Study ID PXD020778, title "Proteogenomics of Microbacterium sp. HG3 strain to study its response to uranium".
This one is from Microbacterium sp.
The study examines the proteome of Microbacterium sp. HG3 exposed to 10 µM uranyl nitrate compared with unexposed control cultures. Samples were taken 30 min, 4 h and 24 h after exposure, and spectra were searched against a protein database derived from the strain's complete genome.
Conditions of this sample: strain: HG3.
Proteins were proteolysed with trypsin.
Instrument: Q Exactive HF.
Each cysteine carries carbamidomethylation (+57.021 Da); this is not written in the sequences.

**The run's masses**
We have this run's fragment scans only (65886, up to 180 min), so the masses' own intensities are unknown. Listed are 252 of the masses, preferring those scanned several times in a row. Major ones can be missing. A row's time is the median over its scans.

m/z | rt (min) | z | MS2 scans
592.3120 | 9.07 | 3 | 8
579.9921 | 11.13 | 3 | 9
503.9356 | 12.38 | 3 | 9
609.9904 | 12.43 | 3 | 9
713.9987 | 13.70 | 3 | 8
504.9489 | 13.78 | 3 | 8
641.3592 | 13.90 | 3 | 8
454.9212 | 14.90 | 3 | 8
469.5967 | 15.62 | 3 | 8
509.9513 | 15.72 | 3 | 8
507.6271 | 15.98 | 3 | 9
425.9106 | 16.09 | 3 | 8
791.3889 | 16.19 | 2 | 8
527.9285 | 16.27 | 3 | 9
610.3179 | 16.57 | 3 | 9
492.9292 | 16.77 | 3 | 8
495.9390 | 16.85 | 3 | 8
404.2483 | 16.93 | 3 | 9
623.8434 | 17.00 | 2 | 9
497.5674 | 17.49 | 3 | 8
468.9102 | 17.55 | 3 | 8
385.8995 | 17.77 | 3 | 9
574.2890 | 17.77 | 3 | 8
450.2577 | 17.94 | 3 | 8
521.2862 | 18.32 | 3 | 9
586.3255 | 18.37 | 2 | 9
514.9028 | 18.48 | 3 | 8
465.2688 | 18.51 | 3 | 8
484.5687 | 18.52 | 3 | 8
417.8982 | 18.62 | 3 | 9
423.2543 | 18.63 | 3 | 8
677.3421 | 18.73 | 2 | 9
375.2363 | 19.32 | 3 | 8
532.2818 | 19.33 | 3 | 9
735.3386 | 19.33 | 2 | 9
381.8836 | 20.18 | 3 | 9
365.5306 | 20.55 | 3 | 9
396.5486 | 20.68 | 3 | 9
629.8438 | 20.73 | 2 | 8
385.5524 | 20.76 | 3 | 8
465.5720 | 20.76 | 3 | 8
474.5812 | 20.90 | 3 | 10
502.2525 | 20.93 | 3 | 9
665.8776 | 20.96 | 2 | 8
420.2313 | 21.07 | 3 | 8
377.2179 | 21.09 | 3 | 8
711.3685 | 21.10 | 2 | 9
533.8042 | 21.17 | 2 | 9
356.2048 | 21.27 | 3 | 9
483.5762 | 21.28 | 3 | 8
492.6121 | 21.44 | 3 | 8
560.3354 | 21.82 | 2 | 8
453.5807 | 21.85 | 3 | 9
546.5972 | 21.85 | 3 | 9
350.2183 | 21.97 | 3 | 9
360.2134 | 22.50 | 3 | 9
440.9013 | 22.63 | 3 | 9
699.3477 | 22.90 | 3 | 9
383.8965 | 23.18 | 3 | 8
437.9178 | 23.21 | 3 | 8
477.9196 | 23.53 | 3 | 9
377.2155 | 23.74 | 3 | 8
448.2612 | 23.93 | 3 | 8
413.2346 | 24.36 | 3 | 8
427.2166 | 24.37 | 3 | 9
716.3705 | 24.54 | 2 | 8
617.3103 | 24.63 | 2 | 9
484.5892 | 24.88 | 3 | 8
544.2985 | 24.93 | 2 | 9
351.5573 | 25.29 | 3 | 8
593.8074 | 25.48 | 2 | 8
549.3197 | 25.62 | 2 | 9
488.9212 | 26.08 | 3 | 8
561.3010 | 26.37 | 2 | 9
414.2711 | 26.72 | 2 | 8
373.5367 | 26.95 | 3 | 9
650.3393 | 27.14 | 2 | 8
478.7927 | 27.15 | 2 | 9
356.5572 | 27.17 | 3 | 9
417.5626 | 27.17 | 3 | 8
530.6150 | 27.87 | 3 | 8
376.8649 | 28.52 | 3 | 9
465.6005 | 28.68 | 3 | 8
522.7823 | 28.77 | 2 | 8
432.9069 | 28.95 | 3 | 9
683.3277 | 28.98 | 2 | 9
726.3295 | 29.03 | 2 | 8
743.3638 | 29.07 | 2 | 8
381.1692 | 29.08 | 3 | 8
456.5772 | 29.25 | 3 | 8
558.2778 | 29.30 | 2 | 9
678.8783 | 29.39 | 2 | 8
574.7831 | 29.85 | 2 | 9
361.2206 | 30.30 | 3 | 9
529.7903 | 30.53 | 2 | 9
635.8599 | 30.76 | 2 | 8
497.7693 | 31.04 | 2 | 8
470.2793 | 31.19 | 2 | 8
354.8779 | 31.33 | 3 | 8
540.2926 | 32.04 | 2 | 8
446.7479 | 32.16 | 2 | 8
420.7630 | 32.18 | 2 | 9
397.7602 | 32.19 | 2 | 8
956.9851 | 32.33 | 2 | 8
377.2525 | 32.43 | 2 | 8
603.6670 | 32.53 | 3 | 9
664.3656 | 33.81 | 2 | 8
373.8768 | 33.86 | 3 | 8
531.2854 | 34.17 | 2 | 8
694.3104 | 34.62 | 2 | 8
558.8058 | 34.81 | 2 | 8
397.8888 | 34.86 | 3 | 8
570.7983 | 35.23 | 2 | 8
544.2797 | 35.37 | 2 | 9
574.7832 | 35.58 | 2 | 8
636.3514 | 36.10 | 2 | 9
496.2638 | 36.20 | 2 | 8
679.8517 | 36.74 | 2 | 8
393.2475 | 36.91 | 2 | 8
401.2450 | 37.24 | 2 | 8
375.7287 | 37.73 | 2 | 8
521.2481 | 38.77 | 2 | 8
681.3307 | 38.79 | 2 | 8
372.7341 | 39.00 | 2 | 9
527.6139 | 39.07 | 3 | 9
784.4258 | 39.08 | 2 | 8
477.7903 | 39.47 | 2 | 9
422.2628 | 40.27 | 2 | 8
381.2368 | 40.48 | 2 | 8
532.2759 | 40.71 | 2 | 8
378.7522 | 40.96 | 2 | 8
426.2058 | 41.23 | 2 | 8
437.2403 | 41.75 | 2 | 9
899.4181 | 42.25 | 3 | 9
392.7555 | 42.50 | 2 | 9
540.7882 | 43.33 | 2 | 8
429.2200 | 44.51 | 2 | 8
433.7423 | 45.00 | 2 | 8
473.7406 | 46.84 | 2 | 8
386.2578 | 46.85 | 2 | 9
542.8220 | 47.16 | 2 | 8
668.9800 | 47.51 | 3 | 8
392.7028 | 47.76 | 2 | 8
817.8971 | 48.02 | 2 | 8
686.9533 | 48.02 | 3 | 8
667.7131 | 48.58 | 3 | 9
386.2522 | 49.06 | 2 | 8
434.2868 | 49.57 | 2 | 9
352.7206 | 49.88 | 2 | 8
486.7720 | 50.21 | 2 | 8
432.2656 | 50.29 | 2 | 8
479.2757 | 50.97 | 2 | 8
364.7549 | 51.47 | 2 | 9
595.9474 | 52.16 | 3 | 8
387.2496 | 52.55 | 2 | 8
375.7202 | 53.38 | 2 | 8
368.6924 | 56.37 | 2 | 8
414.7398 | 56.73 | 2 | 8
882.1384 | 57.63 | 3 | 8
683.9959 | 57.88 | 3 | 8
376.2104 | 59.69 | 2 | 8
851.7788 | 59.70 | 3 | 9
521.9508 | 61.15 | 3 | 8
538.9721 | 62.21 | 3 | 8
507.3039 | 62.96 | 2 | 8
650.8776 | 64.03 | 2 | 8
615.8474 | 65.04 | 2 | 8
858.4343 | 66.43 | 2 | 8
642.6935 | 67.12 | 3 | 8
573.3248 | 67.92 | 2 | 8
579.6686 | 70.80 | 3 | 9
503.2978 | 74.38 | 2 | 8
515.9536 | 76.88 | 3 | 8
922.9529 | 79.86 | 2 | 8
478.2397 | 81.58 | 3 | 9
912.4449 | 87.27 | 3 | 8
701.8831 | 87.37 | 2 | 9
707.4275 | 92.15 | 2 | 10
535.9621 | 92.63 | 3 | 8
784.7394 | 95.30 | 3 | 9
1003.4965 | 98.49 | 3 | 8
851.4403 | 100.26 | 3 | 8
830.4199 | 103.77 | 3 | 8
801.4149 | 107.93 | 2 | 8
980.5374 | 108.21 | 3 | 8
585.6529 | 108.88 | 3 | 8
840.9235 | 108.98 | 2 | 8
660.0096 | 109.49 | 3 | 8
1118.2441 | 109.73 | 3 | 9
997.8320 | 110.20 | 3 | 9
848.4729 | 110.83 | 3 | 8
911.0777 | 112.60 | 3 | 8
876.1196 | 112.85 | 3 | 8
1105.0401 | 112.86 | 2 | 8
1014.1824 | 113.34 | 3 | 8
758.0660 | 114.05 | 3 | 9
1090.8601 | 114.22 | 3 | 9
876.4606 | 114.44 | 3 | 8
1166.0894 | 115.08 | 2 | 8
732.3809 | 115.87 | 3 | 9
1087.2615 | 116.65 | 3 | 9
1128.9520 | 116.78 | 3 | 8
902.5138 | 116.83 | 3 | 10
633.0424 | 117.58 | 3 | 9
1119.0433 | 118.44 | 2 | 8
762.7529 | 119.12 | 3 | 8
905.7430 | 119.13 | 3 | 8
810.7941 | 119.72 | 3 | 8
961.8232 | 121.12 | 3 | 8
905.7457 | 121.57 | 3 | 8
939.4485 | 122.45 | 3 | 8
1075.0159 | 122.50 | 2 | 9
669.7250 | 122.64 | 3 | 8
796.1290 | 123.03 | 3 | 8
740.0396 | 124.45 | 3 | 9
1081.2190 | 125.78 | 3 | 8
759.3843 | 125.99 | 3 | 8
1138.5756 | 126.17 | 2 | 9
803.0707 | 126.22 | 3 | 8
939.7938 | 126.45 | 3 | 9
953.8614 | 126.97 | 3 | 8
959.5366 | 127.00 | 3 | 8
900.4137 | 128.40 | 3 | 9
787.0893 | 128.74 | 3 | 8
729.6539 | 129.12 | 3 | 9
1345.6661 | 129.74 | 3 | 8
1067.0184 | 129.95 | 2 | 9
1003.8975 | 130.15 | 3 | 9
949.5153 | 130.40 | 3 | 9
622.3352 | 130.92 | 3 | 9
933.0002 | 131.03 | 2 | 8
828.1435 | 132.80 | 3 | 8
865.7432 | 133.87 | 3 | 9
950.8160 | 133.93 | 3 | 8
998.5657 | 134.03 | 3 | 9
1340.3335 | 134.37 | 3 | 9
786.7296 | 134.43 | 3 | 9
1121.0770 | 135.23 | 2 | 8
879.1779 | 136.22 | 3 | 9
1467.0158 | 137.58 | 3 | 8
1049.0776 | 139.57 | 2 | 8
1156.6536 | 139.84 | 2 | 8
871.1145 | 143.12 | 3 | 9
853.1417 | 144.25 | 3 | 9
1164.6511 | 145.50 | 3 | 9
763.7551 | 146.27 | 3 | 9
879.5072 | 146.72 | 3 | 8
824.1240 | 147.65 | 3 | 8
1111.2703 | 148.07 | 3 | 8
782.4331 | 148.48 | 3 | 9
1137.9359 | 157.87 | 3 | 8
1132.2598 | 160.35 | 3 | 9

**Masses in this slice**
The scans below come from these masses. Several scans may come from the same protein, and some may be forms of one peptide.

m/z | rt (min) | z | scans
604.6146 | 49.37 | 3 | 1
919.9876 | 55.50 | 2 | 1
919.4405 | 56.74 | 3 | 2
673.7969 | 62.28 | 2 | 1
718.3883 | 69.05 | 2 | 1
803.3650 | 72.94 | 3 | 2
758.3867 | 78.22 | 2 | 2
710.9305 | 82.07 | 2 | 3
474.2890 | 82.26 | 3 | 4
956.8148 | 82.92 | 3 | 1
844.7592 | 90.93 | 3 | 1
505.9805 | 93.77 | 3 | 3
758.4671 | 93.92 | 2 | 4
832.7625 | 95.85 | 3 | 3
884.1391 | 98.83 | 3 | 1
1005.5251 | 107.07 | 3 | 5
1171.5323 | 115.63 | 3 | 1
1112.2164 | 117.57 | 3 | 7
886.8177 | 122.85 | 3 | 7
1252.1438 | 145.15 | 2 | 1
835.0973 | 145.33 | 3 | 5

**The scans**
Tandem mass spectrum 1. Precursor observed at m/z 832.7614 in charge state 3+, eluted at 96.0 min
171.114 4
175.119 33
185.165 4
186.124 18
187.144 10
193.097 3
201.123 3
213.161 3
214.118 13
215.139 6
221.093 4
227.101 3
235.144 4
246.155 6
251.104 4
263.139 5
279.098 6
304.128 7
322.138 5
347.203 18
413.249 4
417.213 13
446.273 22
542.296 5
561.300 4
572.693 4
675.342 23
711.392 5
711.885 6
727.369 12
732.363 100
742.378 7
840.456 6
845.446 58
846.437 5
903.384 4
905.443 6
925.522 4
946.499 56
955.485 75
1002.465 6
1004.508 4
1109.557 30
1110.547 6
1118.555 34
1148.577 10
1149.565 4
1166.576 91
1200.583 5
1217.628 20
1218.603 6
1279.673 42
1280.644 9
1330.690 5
Assigned peaks: 171.114 int. LG, 175.119 y1, 185.165 int. VL-CO, 186.124 a2, 187.144 int. TI-CO, 193.097 int. GY-CO, 201.123 int. VT, 213.161 int. VL, 214.118 b2, 215.139 int. TI, 221.093 int. GY, 246.155 y2, 251.104 int. DY-CO, 263.139 b5-NH3++, 279.098 int. DY, 304.128 int. GYT-H2O, 322.138 int. GYT, 347.203 y3, 413.249 b4, 446.273 y4, 542.296 b5, 561.300 y5, 675.342 y6, 727.369 b7, 732.363 y7, 840.456 b8, 845.446 y8, 946.499 y9, 955.485 b9, 1109.557 y10, 1118.555 b10, 1148.577 y11-H2O, 1149.565 y11-NH3, 1166.576 y11, 1200.583 b11-NH3, 1217.628 b11, 1279.673 y12, 1330.690 b12
Likeliest peptide: NVKAENALDYVLGYTIGNDVTAR
Match probability: 99%
Protein: Fumarylacetoacetate hydrolase family protein (NMQ05_10020, A0ACD4B1T4, Microbacterium maritypicum)

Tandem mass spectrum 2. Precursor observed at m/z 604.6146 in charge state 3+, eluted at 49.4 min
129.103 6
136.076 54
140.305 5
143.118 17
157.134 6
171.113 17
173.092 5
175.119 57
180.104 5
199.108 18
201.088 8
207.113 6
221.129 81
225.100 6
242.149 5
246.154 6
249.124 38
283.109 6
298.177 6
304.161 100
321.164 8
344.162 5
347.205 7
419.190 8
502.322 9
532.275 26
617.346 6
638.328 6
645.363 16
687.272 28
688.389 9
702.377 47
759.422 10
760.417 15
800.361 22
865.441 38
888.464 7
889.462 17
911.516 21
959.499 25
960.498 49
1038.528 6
Assigned peaks: 136.076 imm. Y, 143.118 int. GI-CO, 171.113 int. GI, 173.092 int. EA-CO, 175.119 y1, 201.088 int. EA, 207.113 a2, 225.100 int. SH, 304.161 y2, 419.190 y3, 532.275 y4, 645.363 y5, 687.272 b6, 702.377 y6, 800.361 b7, 865.441 y7
Likeliest peptide: FSHDEAIM[Oxidation]YGIIDER
Match probability: 99%
Protein: Fumarylacetoacetate hydrolase family protein (NMQ05_10020, A0ACD4B1T4, Microbacterium maritypicum)

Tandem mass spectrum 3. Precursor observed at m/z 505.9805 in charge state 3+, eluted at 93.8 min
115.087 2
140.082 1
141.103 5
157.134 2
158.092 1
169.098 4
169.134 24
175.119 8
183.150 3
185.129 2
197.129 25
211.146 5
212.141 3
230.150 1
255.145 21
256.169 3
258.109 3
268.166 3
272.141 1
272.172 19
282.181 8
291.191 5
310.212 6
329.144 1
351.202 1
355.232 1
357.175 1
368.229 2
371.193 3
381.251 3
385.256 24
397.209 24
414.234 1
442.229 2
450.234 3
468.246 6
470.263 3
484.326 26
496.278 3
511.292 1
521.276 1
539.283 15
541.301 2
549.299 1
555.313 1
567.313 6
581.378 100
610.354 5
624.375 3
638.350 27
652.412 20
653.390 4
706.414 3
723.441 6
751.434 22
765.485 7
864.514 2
Assigned peaks: 141.103 int. AP-CO, 157.134 int. LA-CO, 158.092 y1-NH3, 169.098 int. AP, 169.134 a2, 175.119 y1, 183.150 int. PL-CO, 185.129 int. LA, 197.129 b2, 211.146 int. PL, 255.145 y2-NH3, 258.109 int. ADA, 268.166 int. APV, 272.172 y2, 282.181 int. PLA, 291.191 y5++, 310.212 b3, 329.144 int. ADAA, 368.229 y3-NH3, 371.193 int. LADA, 381.251 b4, 385.256 y3, 397.209 int. PLAD, 468.246 int. PLADA, 484.326 y4, 496.278 b5, 539.283 int. PLADAA, 549.299 b6-H2O, 567.313 b6, 581.378 y5, 610.354 a7, 638.350 b7, 652.412 y6, 723.441 a8, 751.434 b8, 765.485 y7, 864.514 b9
Likeliest peptide: VPLADAALLAPVIPR
Match probability: 99%
Protein: Fumarylacetoacetate hydrolase family protein (NMQ05_10020, A0ACD4B1T4, Microbacterium maritypicum)

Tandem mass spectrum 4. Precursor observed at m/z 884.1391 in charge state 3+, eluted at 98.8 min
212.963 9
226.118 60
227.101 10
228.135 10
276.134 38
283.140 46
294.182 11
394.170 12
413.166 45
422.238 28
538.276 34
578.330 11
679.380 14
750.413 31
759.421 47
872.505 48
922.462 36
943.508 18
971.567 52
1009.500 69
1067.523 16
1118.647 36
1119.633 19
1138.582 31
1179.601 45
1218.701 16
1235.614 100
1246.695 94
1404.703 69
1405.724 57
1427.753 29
Assigned peaks: 226.118 int. QP, 228.135 b2, 276.134 int. FQ, 283.140 int. PQG, 294.182 y2, 422.238 y4, 578.330 y6, 679.380 y7, 750.413 y8, 759.421 b6, 872.505 b7, 922.462 y10, 971.567 b8, 1009.500 y11, 1118.647 b9, 1179.601 y13, 1218.701 a10, 1246.695 b10, 1404.703 y15
Likeliest peptide: INRLFDIVFQPQGLSGDATGVGAFK
Match probability: 99%
Protein: Dihydrodipicolinate synthase family protein (MLI01_02780, A0A4Y4B659, Microbacterium maritypicum)

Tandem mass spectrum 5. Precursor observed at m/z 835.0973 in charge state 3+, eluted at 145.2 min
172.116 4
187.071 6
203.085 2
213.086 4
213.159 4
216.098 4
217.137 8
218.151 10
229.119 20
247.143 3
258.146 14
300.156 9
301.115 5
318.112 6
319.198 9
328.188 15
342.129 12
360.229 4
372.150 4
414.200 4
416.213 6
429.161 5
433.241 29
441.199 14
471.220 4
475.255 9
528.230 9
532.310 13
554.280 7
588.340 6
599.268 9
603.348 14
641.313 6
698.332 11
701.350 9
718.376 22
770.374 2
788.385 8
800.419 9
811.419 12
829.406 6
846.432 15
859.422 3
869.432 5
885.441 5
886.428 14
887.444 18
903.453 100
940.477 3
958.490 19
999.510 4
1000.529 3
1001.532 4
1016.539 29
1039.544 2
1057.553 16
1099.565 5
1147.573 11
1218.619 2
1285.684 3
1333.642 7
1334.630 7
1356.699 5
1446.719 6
Assigned peaks: 187.071 int. DA, 203.085 int. AM, 213.086 int. PD, 213.159 int. VL, 216.098 int. NT, 218.151 y2, 229.119 int. EV, 247.143 int. FV, 258.146 b3, 300.156 int. IDA, 301.115 int. GQD, 318.112 int. DAM, 319.198 y3, 328.188 int. VID, 342.129 int. PDE, 360.229 int. VLF, 372.150 int. GQDA, 414.200 int. IGQD, 416.213 y4-NH3, 429.161 int. SPDE, 433.241 y4, 441.199 int. PDEV, 475.255 int. FVID, 532.310 y5, 554.280 int. PDEVL, 599.268 b6, 603.348 y6, 698.332 b7, 701.350 y7-NH3, 718.376 y7, 811.419 b8, 846.432 y8, 885.441 y9-H2O, 886.428 y9-NH3, 903.453 y9, 940.477 b9-H2O, 958.490 b9, 999.510 y10-NH3, 1016.539 y10, 1039.544 b10-H2O, 1057.553 b10, 1147.573 y11, 1218.619 y12, 1333.642 y13, 1356.699 b13, 1446.719 y14
Likeliest peptide: AVSPDEVLFVIDAMIGQDAVNTAK
Match probability: 99%

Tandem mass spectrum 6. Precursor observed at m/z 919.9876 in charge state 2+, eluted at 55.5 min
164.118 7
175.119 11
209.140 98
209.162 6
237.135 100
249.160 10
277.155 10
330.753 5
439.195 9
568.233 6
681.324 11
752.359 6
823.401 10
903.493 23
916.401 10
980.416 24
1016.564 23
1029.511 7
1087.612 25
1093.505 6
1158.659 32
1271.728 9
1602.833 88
Assigned peaks: 175.119 y1, 209.140 a2, 237.135 b2, 439.195 b4, 568.233 b5, 681.324 b6, 752.359 b7, 823.401 b8, 903.493 y8, 1016.564 y9, 1087.612 y10, 1158.659 y11, 1271.728 y12, 1602.833 y15
Likeliest peptide: HVSDELAAIEEAGLTKR
Match probability: 99%

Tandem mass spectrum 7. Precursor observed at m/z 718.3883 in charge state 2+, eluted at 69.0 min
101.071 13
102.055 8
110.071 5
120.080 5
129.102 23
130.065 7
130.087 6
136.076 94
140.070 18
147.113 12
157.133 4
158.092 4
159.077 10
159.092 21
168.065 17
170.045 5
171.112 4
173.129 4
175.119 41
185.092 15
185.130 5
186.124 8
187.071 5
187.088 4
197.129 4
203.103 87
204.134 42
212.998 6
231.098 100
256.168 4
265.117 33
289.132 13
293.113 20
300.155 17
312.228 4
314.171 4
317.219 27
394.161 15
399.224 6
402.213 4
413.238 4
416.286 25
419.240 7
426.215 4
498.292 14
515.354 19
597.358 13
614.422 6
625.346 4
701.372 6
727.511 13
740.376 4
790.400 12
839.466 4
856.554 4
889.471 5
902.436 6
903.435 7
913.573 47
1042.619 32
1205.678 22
Assigned peaks: 102.055 imm. E, 129.102 y1-H2O, 130.087 y1-NH3, 136.076 imm. Y, 147.113 y1, 159.077 int. EG-CO, 171.112 int. IG, 186.124 y2-H2O, 187.071 int. EG, 203.103 a2, 204.134 y2, 231.098 b2, 265.117 int. EY-CO, 293.113 int. EY, 300.155 int. GEL, 312.228 int. LVV, 317.219 y3, 394.161 b3, 399.224 int. GELV, 416.286 y4, 515.354 y5, 614.422 y6, 727.511 y7, 856.554 y8, 913.573 y9, 1042.619 y10, 1205.678 y11
Likeliest peptide: TEYEGELVVVIGK
Match probability: 99%
Protein: Fumarylacetoacetate hydrolase family protein (NMQ05_10020, A0ACD4B1T4, Microbacterium maritypicum)

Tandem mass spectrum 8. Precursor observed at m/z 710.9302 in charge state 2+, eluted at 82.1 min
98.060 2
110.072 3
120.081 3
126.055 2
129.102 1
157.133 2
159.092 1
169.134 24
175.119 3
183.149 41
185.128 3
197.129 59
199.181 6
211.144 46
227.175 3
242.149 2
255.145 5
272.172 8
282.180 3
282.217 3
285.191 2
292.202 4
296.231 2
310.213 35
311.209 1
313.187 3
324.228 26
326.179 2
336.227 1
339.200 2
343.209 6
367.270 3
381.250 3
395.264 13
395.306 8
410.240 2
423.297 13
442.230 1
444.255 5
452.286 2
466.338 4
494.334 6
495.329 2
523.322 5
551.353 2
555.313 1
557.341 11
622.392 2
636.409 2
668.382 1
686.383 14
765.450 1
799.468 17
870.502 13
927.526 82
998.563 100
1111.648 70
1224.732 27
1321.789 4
Assigned peaks: 157.133 int. IA-CO, 169.134 a2, 175.119 y1, 183.149 int. PI-CO, 185.128 int. IA, 197.129 b2, 199.181 int. II-CO, 211.144 int. PI, 227.175 int. II, 242.149 int. IAG, 255.145 y2-NH3, 272.172 y2, 282.217 a3, 292.202 b3-H2O, 310.213 b3, 313.187 int. IAGA, 324.228 int. PII, 326.179 y3-NH3, 343.209 y3, 395.264 int. PIIA, 423.297 b4, 444.255 y4, 452.286 int. PIIAG, 466.338 a5, 494.334 b5, 523.322 int. PIIAGA, 551.353 b6, 557.341 y5, 622.392 b7, 686.383 y6, 799.468 y7, 870.502 y8, 927.526 y9, 998.563 y10, 1111.648 y11, 1224.732 y12, 1321.789 y13
Likeliest peptide: VPIIAGAIELTAPR
Match probability: 99%
Protein: Dihydrodipicolinate synthase family protein (MLI01_02780, A0A4Y4B659, Microbacterium maritypicum)

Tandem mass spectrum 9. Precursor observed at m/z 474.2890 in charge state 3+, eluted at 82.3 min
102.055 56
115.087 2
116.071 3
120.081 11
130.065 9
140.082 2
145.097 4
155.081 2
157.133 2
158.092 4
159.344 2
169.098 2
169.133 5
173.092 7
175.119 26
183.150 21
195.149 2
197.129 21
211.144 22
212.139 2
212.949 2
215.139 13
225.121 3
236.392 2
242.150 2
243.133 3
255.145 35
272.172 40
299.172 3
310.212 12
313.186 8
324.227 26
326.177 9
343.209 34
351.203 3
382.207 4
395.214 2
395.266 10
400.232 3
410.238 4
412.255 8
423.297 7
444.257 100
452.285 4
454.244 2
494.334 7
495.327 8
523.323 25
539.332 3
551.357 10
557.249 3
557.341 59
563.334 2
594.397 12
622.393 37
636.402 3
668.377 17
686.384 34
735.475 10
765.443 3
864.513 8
Same neutral mass as scan 8, at another charge and at about the same time. Shared peaks include scan 8's b6, b7, y1, y2, y3, y4, y5 and y6.
Assigned peaks: 102.055 imm. E, 145.097 int. TA-CO, 155.081 int. TA-H2O, 158.092 y1-NH3, 169.098 int. AP, 169.133 a2, 173.092 int. TA, 175.119 y1, 183.150 int. PI-CO, 197.129 b2, 211.144 int. PI, 215.139 int. LT, 225.121 int. IE-H2O, 242.150 int. IAG, 243.133 int. IE, 255.145 y2-NH3, 272.172 y2, 310.212 b3, 313.186 int. IAGA, 324.227 int. PII, 343.209 y3, 395.266 int. PIIA, 423.297 b4, 444.257 y4, 452.285 int. PIIAG, 494.334 b5, 523.323 int. PIIAGA, 539.332 y5-H2O, 551.357 b6, 557.341 y5, 594.397 a7, 622.393 b7, 668.377 y6-H2O, 686.384 y6, 735.475 b8, 864.513 b9
Likeliest peptide: VPIIAGAIELTAPR
Match probability: 99%
Protein: Dihydrodipicolinate synthase family protein (MLI01_02780, A0A4Y4B659, Microbacterium maritypicum)

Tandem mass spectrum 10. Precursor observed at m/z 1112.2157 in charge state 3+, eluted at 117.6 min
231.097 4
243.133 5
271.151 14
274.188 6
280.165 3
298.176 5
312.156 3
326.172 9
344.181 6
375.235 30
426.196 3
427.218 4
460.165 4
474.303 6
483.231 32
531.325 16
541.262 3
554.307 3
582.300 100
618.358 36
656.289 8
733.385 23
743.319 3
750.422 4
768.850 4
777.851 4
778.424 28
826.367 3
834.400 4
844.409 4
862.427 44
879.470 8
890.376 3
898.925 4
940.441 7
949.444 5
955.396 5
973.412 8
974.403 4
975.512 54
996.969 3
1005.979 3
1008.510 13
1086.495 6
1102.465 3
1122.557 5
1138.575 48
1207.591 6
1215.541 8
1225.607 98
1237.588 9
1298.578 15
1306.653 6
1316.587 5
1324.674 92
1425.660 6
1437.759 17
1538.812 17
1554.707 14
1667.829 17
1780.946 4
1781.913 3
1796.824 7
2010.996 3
Assigned peaks: 231.097 int. TE, 243.133 int. EL, 271.151 b2, 274.188 y2, 280.165 int. PVT-H2O, 298.176 int. PVT, 312.156 int. PDV, 326.172 int. TEL-H2O, 344.181 int. TEL, 375.235 y3, 426.196 int. NPDV, 427.218 int. PVTE, 460.165 int. TEND, 474.303 y4, 483.231 b4, 531.325 y5, 541.262 int. PVTEN, 554.307 a5, 582.300 b5, 618.358 y6, 656.289 int. PVTEND, 733.385 y7, 750.422 a7, 768.850 b14-H2O++, 777.851 b14++, 778.424 b7, 834.400 b15++, 844.409 y8-H2O, 862.427 y8, 879.470 b8, 898.925 b16++, 940.441 b17-H2O++, 949.444 b17++, 975.512 y9, 1005.979 b18++, 1008.510 b9, 1122.557 b10, 1138.575 y10, 1207.591 y11-H2O, 1225.607 y11, 1237.588 b11, 1306.653 y12-H2O, 1324.674 y12, 1425.660 b13, 1437.759 y13, 1538.812 y14, 1554.707 b14, 1667.829 precursor++, 1780.946 y16, 1796.824 b16
Likeliest peptide: RNPDVPVTENDSTELETIVSYIEDSGVTVR
Match probability: 99%

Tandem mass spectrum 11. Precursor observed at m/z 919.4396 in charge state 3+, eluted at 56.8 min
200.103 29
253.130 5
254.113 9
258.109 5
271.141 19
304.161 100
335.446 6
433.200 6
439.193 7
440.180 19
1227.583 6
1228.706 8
Assigned peaks: 200.103 b2, 253.130 b3-H2O, 254.113 b3-NH3, 258.109 int. AAD, 271.141 b3, 304.161 y2, 433.200 y3, 439.193 b5-H2O, 440.180 b5-NH3
Likeliest peptide: QAAADVAEAQAREEEAVEAVREEER
Match probability: 60%
Could also be: other, probability 40%

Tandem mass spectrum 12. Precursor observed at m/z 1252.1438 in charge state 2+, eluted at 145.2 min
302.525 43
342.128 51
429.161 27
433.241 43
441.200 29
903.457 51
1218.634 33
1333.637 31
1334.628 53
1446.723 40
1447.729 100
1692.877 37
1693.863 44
Same neutral mass as scan 5, in a different charge state and at about the same time. Recurring here: that scan's y4, y9, y12, y13 and y14.
Assigned peaks: 342.128 int. PDE, 429.161 int. SPDE, 433.241 y4, 441.200 int. PDEV, 903.457 y9, 1218.634 y12, 1333.637 y13, 1446.723 y14, 1692.877 y16
Likeliest peptide: AVSPDEVLFVIDAMIGQDAVNTAK
Match probability: 90%

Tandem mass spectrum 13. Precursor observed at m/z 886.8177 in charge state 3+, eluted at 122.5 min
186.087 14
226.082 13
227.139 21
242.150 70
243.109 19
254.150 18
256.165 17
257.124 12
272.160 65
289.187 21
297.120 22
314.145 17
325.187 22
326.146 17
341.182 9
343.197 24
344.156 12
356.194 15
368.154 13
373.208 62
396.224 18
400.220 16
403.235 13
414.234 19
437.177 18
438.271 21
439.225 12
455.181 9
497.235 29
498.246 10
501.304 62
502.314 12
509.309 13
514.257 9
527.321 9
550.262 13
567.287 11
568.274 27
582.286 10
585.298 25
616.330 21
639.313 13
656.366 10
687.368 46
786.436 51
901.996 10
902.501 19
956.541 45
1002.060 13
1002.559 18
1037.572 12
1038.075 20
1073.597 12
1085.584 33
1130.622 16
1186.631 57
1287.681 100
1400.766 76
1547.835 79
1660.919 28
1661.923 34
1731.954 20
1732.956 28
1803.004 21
Assigned peaks: 186.087 int. NA, 242.150 y4-H2O++, 243.109 int. QN, 254.150 b3-H2O, 256.165 int. IAA, 257.124 int. NAA, 272.160 b3, 314.145 int. QNA, 341.182 int. DKP, 343.197 int. AASI, 344.156 int. NAAS, 356.194 int. LQN, 373.208 y3, 400.220 b4, 403.235 int. AALF, 414.234 int. VADK, 497.235 b5-NH3, 501.304 y4, 514.257 b5, 567.287 b6-H2O, 568.274 b6-NH3, 585.298 b6, 616.330 y5, 639.313 b7-NH3, 687.368 y6, 786.436 y7, 901.996 y17++, 902.501 y17++ iso1, 956.541 y9, 1002.060 y19++, 1002.559 y19++ iso1, 1037.572 y20++, 1038.075 y20++ iso1, 1085.584 y10, 1186.631 y11, 1287.681 y12, 1400.766 y13, 1547.835 y14, 1660.919 y15, 1661.923 y15 iso1, 1731.954 y16, 1732.956 y16 iso1, 1803.004 y17
Likeliest peptide: SALQNAASIAALFLTTEAVVADKPEK
Match probability: 99%

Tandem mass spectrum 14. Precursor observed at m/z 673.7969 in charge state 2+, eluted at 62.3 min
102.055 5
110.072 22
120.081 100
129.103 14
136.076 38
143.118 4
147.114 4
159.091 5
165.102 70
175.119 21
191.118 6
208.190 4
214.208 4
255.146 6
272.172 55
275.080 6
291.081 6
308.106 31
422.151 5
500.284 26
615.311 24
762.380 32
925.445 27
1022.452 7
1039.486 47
Assigned peaks: 102.055 imm. E, 120.081 imm. F, 136.076 imm. Y, 175.119 y1, 255.146 y2-NH3, 272.172 y2, 275.080 int. CN, 308.106 b2, 422.151 b3, 500.284 y4, 615.311 y5, 762.380 y6, 925.445 y7, 1022.452 y8-NH3, 1039.486 y8
Likeliest peptide: FCNYFDVEPR
Match probability: 99%
Protein: Glutamate decarboxylase (F6W70_06305, A0AAD3X4B0, Microbacterium maritypicum)

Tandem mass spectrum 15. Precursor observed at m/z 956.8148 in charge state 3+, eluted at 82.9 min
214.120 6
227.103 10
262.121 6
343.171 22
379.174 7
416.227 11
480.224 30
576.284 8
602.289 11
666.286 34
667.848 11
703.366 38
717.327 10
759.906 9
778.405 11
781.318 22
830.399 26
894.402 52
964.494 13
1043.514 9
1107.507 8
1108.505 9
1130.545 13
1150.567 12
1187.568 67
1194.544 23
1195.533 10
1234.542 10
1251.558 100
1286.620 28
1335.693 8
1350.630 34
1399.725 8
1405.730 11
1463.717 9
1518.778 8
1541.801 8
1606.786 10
Assigned peaks: 214.120 int. NV, 343.171 b3, 379.174 y3, 416.227 y4-CH4SO, 480.224 y4, 602.289 y6-CH4SO, 666.286 y6, 667.848 b14++, 703.366 b15++, 759.906 b16++, 778.405 b8, 781.318 y7, 830.399 y8-CH4SO, 894.402 y8, 964.494 b10, 1043.514 y10-CH4SO, 1107.507 y10, 1108.505 y10 iso1, 1130.545 y11-CH4SO, 1150.567 b12, 1187.568 y12-CH4SO, 1194.544 y11, 1234.542 y12-NH3, 1251.558 y12, 1350.630 y13, 1399.725 y14-CH4SO, 1405.730 b15, 1463.717 y14, 1518.778 b16, 1541.801 y16-CH4SO
Likeliest peptide: RADGIAGHSVGEIAALVGSNVIDADTGM[Oxidation]R
Match probability: 99%

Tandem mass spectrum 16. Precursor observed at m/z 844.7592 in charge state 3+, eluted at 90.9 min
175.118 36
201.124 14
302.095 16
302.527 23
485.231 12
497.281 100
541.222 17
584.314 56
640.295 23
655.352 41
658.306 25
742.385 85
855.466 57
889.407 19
Assigned peaks: 175.118 y1, 201.124 int. LS, 302.095 b3, 485.231 int. PSSAAA, 497.281 y5, 541.222 b6-H2O, 584.314 y6, 640.295 b7-H2O, 655.352 y7, 658.306 b7, 742.385 y8, 855.466 y9
Likeliest peptide: ADDLSGVPSSAAAYSATLLSASPPGAR
Match probability: 90%

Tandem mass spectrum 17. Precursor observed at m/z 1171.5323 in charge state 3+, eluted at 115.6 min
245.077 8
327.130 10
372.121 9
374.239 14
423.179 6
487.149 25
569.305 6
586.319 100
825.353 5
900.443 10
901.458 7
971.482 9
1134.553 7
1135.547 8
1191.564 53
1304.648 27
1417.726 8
Assigned peaks: 900.443 y10, 971.482 y11, 1134.553 y12, 1135.547 y12 iso1, 1191.564 y13
Likeliest peptide: LTIDDACRDYWNWQTTNPAGYATRADAAPAGA
Match probability: 60%
Could also be: other, probability 40%
Protein: UDP-glucose 4-epimerase (NS220_02760, A0A147F0K5, Microbacterium testaceum), if the peptide is right

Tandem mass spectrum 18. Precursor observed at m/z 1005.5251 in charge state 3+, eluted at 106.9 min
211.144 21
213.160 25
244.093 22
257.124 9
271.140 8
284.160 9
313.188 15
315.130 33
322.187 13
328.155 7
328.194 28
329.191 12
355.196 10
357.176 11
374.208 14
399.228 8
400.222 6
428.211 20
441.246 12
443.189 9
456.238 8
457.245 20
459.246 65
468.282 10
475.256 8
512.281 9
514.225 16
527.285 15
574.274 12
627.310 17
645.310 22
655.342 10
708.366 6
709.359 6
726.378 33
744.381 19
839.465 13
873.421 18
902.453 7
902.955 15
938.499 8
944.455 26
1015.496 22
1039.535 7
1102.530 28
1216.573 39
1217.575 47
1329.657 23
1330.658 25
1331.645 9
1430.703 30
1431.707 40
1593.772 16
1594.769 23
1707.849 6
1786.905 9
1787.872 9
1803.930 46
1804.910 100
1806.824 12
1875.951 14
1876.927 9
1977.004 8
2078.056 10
Assigned peaks: 211.144 int. PL, 213.160 b2, 244.093 int. DAG, 257.124 int. GAQ, 271.140 int. AQA, 313.188 int. QAI, 315.130 int. DAGA, 322.187 y2, 374.208 int. PLY, 399.228 b4, 428.211 y7-H2O++, 459.246 y3, 475.256 int. PLYT, 527.285 b6, 574.274 y4, 645.310 y5, 655.342 b7, 708.366 b8-H2O, 709.359 b8-NH3, 726.378 b8, 744.381 y6, 839.465 b9, 873.421 y7, 902.453 y16++, 944.455 y8, 1015.496 y9, 1102.530 y10, 1216.573 y11, 1217.575 y11 iso1, 1329.657 y12, 1330.658 y12 iso1, 1430.703 y13, 1431.707 y13 iso1, 1593.772 y14, 1594.769 y14 iso1
Likeliest peptide: LVDAGAQAIVTTAPLYTLNSAAEVADHFR
Match probability: 99%
Protein: Dihydrodipicolinate synthase family protein (MLI01_02780, A0A4Y4B659, Microbacterium maritypicum)

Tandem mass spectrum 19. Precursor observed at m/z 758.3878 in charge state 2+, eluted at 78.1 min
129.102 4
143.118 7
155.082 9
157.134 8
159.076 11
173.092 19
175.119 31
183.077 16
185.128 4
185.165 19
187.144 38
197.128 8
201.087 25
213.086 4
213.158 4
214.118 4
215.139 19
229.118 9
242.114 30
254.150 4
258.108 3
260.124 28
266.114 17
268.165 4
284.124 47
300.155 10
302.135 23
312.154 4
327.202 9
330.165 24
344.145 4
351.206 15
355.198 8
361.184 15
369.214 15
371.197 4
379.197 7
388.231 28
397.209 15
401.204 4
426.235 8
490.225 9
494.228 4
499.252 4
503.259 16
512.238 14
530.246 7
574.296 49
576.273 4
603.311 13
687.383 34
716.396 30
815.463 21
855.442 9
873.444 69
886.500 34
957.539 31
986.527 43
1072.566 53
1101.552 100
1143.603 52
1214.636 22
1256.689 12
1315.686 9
Assigned peaks: 157.134 int. AI-CO, 173.092 a2, 175.119 y1, 183.077 b2-H2O, 185.128 int. AI, 187.144 int. TI-CO, 197.128 int. TI-H2O, 201.087 b2, 214.118 int. NV, 215.139 int. TI, 229.118 int. ID, 284.124 b3-H2O, 300.155 int. LDA, 302.135 b3, 312.154 int. TID-H2O, 330.165 int. TID, 344.145 int. DLD, 388.231 y3, 397.209 b4-H2O, 401.204 int. ATID, 503.259 y4, 512.238 b5-H2O, 530.246 b5, 574.296 y5, 687.383 y6, 873.444 y8, 986.527 y9, 1101.552 y10, 1214.636 y11, 1315.686 y12
Likeliest peptide: EATIDLDAIADNVR
Match probability: 99%
Likely interfering peptide: TGTLADAAVLIEGER (2+), giving 159.076 b2, 260.124 b3, 361.184 y3, 490.225 y4, 603.311 y5, 716.396 y6, 815.463 y7, 886.500 y8, 957.539 y9, 1072.566 y10, 1143.603 y11, 1256.689 y12

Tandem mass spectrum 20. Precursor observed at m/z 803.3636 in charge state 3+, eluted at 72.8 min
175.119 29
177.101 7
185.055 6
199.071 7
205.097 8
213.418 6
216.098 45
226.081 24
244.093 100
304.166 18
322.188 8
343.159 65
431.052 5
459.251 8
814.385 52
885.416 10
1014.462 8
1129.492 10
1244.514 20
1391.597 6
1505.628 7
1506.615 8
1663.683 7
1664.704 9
Assigned peaks: 175.119 y1, 177.101 int. GF-CO, 205.097 int. GF, 216.098 a2, 226.081 b2-H2O, 244.093 b2, 304.166 int. VGF, 322.188 y2, 343.159 b3, 459.251 y3, 814.385 y6, 885.416 y7, 1014.462 y8, 1129.492 y9, 1244.514 y10, 1391.597 y11, 1505.628 y12, 1506.615 b14-NH3, 1663.683 y14
Likeliest peptide: NEVVGFVSANFDDEAPEEHFR
Match probability: 99%

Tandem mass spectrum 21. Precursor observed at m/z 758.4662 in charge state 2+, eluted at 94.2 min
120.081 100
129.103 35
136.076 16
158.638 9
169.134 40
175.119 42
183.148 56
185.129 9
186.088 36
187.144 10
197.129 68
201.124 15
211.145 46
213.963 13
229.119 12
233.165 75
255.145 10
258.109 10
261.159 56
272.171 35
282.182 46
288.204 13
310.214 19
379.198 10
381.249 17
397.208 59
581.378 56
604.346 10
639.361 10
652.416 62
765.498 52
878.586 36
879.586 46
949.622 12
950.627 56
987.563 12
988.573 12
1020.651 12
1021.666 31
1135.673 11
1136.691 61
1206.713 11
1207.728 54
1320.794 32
Same neutral mass as scan 3, in a different charge state and at about the same time. The peaks in common include that scan's b2, b3, b4, y1, y2, y5, y6 and y7.
Assigned peaks: 169.134 a2, 175.119 y1, 197.129 b2, 255.145 y2-NH3, 258.109 int. ADA, 272.171 y2, 282.182 int. PLA, 310.214 b3, 381.249 b4, 397.208 int. PLAD, 581.378 y5, 652.416 y6, 765.498 y7, 878.586 y8, 949.622 y9, 1020.651 y10, 1135.673 y11, 1206.713 y12
Likeliest peptide: VPLADAALLAPVIPR
Match probability: 99%
Protein: Fumarylacetoacetate hydrolase family protein (NMQ05_10020, A0ACD4B1T4, Microbacterium maritypicum)

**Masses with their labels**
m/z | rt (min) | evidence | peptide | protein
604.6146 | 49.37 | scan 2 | FSHDEAIM[Oxidation]YGIIDER | Fumarylacetoacetate hydrolase family protein (A0ACD4B1T4)
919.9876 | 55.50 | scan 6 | HVSDELAAIEEAGLTKR | -
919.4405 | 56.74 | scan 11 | QAAADVAEAQAREEEAVEAVREEER (uncertain) | -
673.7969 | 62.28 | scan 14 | FCNYFDVEPR | Glutamate decarboxylase (A0AAD3X4B0)
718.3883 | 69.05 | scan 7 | TEYEGELVVVIGK | Fumarylacetoacetate hydrolase family protein (A0ACD4B1T4)
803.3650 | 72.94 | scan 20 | NEVVGFVSANFDDEAPEEHFR | -
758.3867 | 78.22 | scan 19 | EATIDLDAIADNVR | -
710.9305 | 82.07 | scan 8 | VPIIAGAIELTAPR | Dihydrodipicolinate synthase family protein (A0A4Y4B659)
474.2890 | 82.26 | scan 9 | VPIIAGAIELTAPR | Dihydrodipicolinate synthase family protein (A0A4Y4B659)
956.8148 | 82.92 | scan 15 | RADGIAGHSVGEIAALVGSNVIDADTGM[Oxidation]R | -
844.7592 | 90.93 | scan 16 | ADDLSGVPSSAAAYSATLLSASPPGAR | -
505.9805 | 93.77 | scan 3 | VPLADAALLAPVIPR | Fumarylacetoacetate hydrolase family protein (A0ACD4B1T4)
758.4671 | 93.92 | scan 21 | VPLADAALLAPVIPR | Fumarylacetoacetate hydrolase family protein (A0ACD4B1T4)
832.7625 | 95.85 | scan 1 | NVKAENALDYVLGYTIGNDVTAR | Fumarylacetoacetate hydrolase family protein (A0ACD4B1T4)
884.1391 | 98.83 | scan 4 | INRLFDIVFQPQGLSGDATGVGAFK | Dihydrodipicolinate synthase family protein (A0A4Y4B659)
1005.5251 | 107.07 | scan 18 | LVDAGAQAIVTTAPLYTLNSAAEVADHFR | Dihydrodipicolinate synthase family protein (A0A4Y4B659)
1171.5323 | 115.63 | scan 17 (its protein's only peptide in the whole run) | LTIDDACRDYWNWQTTNPAGYATRADAAPAGA (uncertain) | UDP-glucose 4-epimerase (A0A147F0K5), if the peptide is right (rests on one peptide)
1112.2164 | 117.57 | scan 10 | RNPDVPVTENDSTELETIVSYIEDSGVTVR | -
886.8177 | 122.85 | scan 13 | SALQNAASIAALFLTTEAVVADKPEK | -
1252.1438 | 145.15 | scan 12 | AVSPDEVLFVIDAMIGQDAVNTAK | -
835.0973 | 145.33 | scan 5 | AVSPDEVLFVIDAMIGQDAVNTAK | -

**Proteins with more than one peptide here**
- Scans 1, 2, 3, 7 and 21: 4 peptides of Fumarylacetoacetate hydrolase family protein (NMQ05_10020, A0ACD4B1T4, Microbacterium maritypicum). These scans cover residues 6-20, 41-55, 106-118 and 122-144 of its 258 residues.
- Scans 4, 8, 9 and 18: 3 peptides of Dihydrodipicolinate synthase family protein (MLI01_02780, A0A4Y4B659, Microbacterium maritypicum). These scans cover residues 79-92, 100-128 and 247-271 of its 315 residues.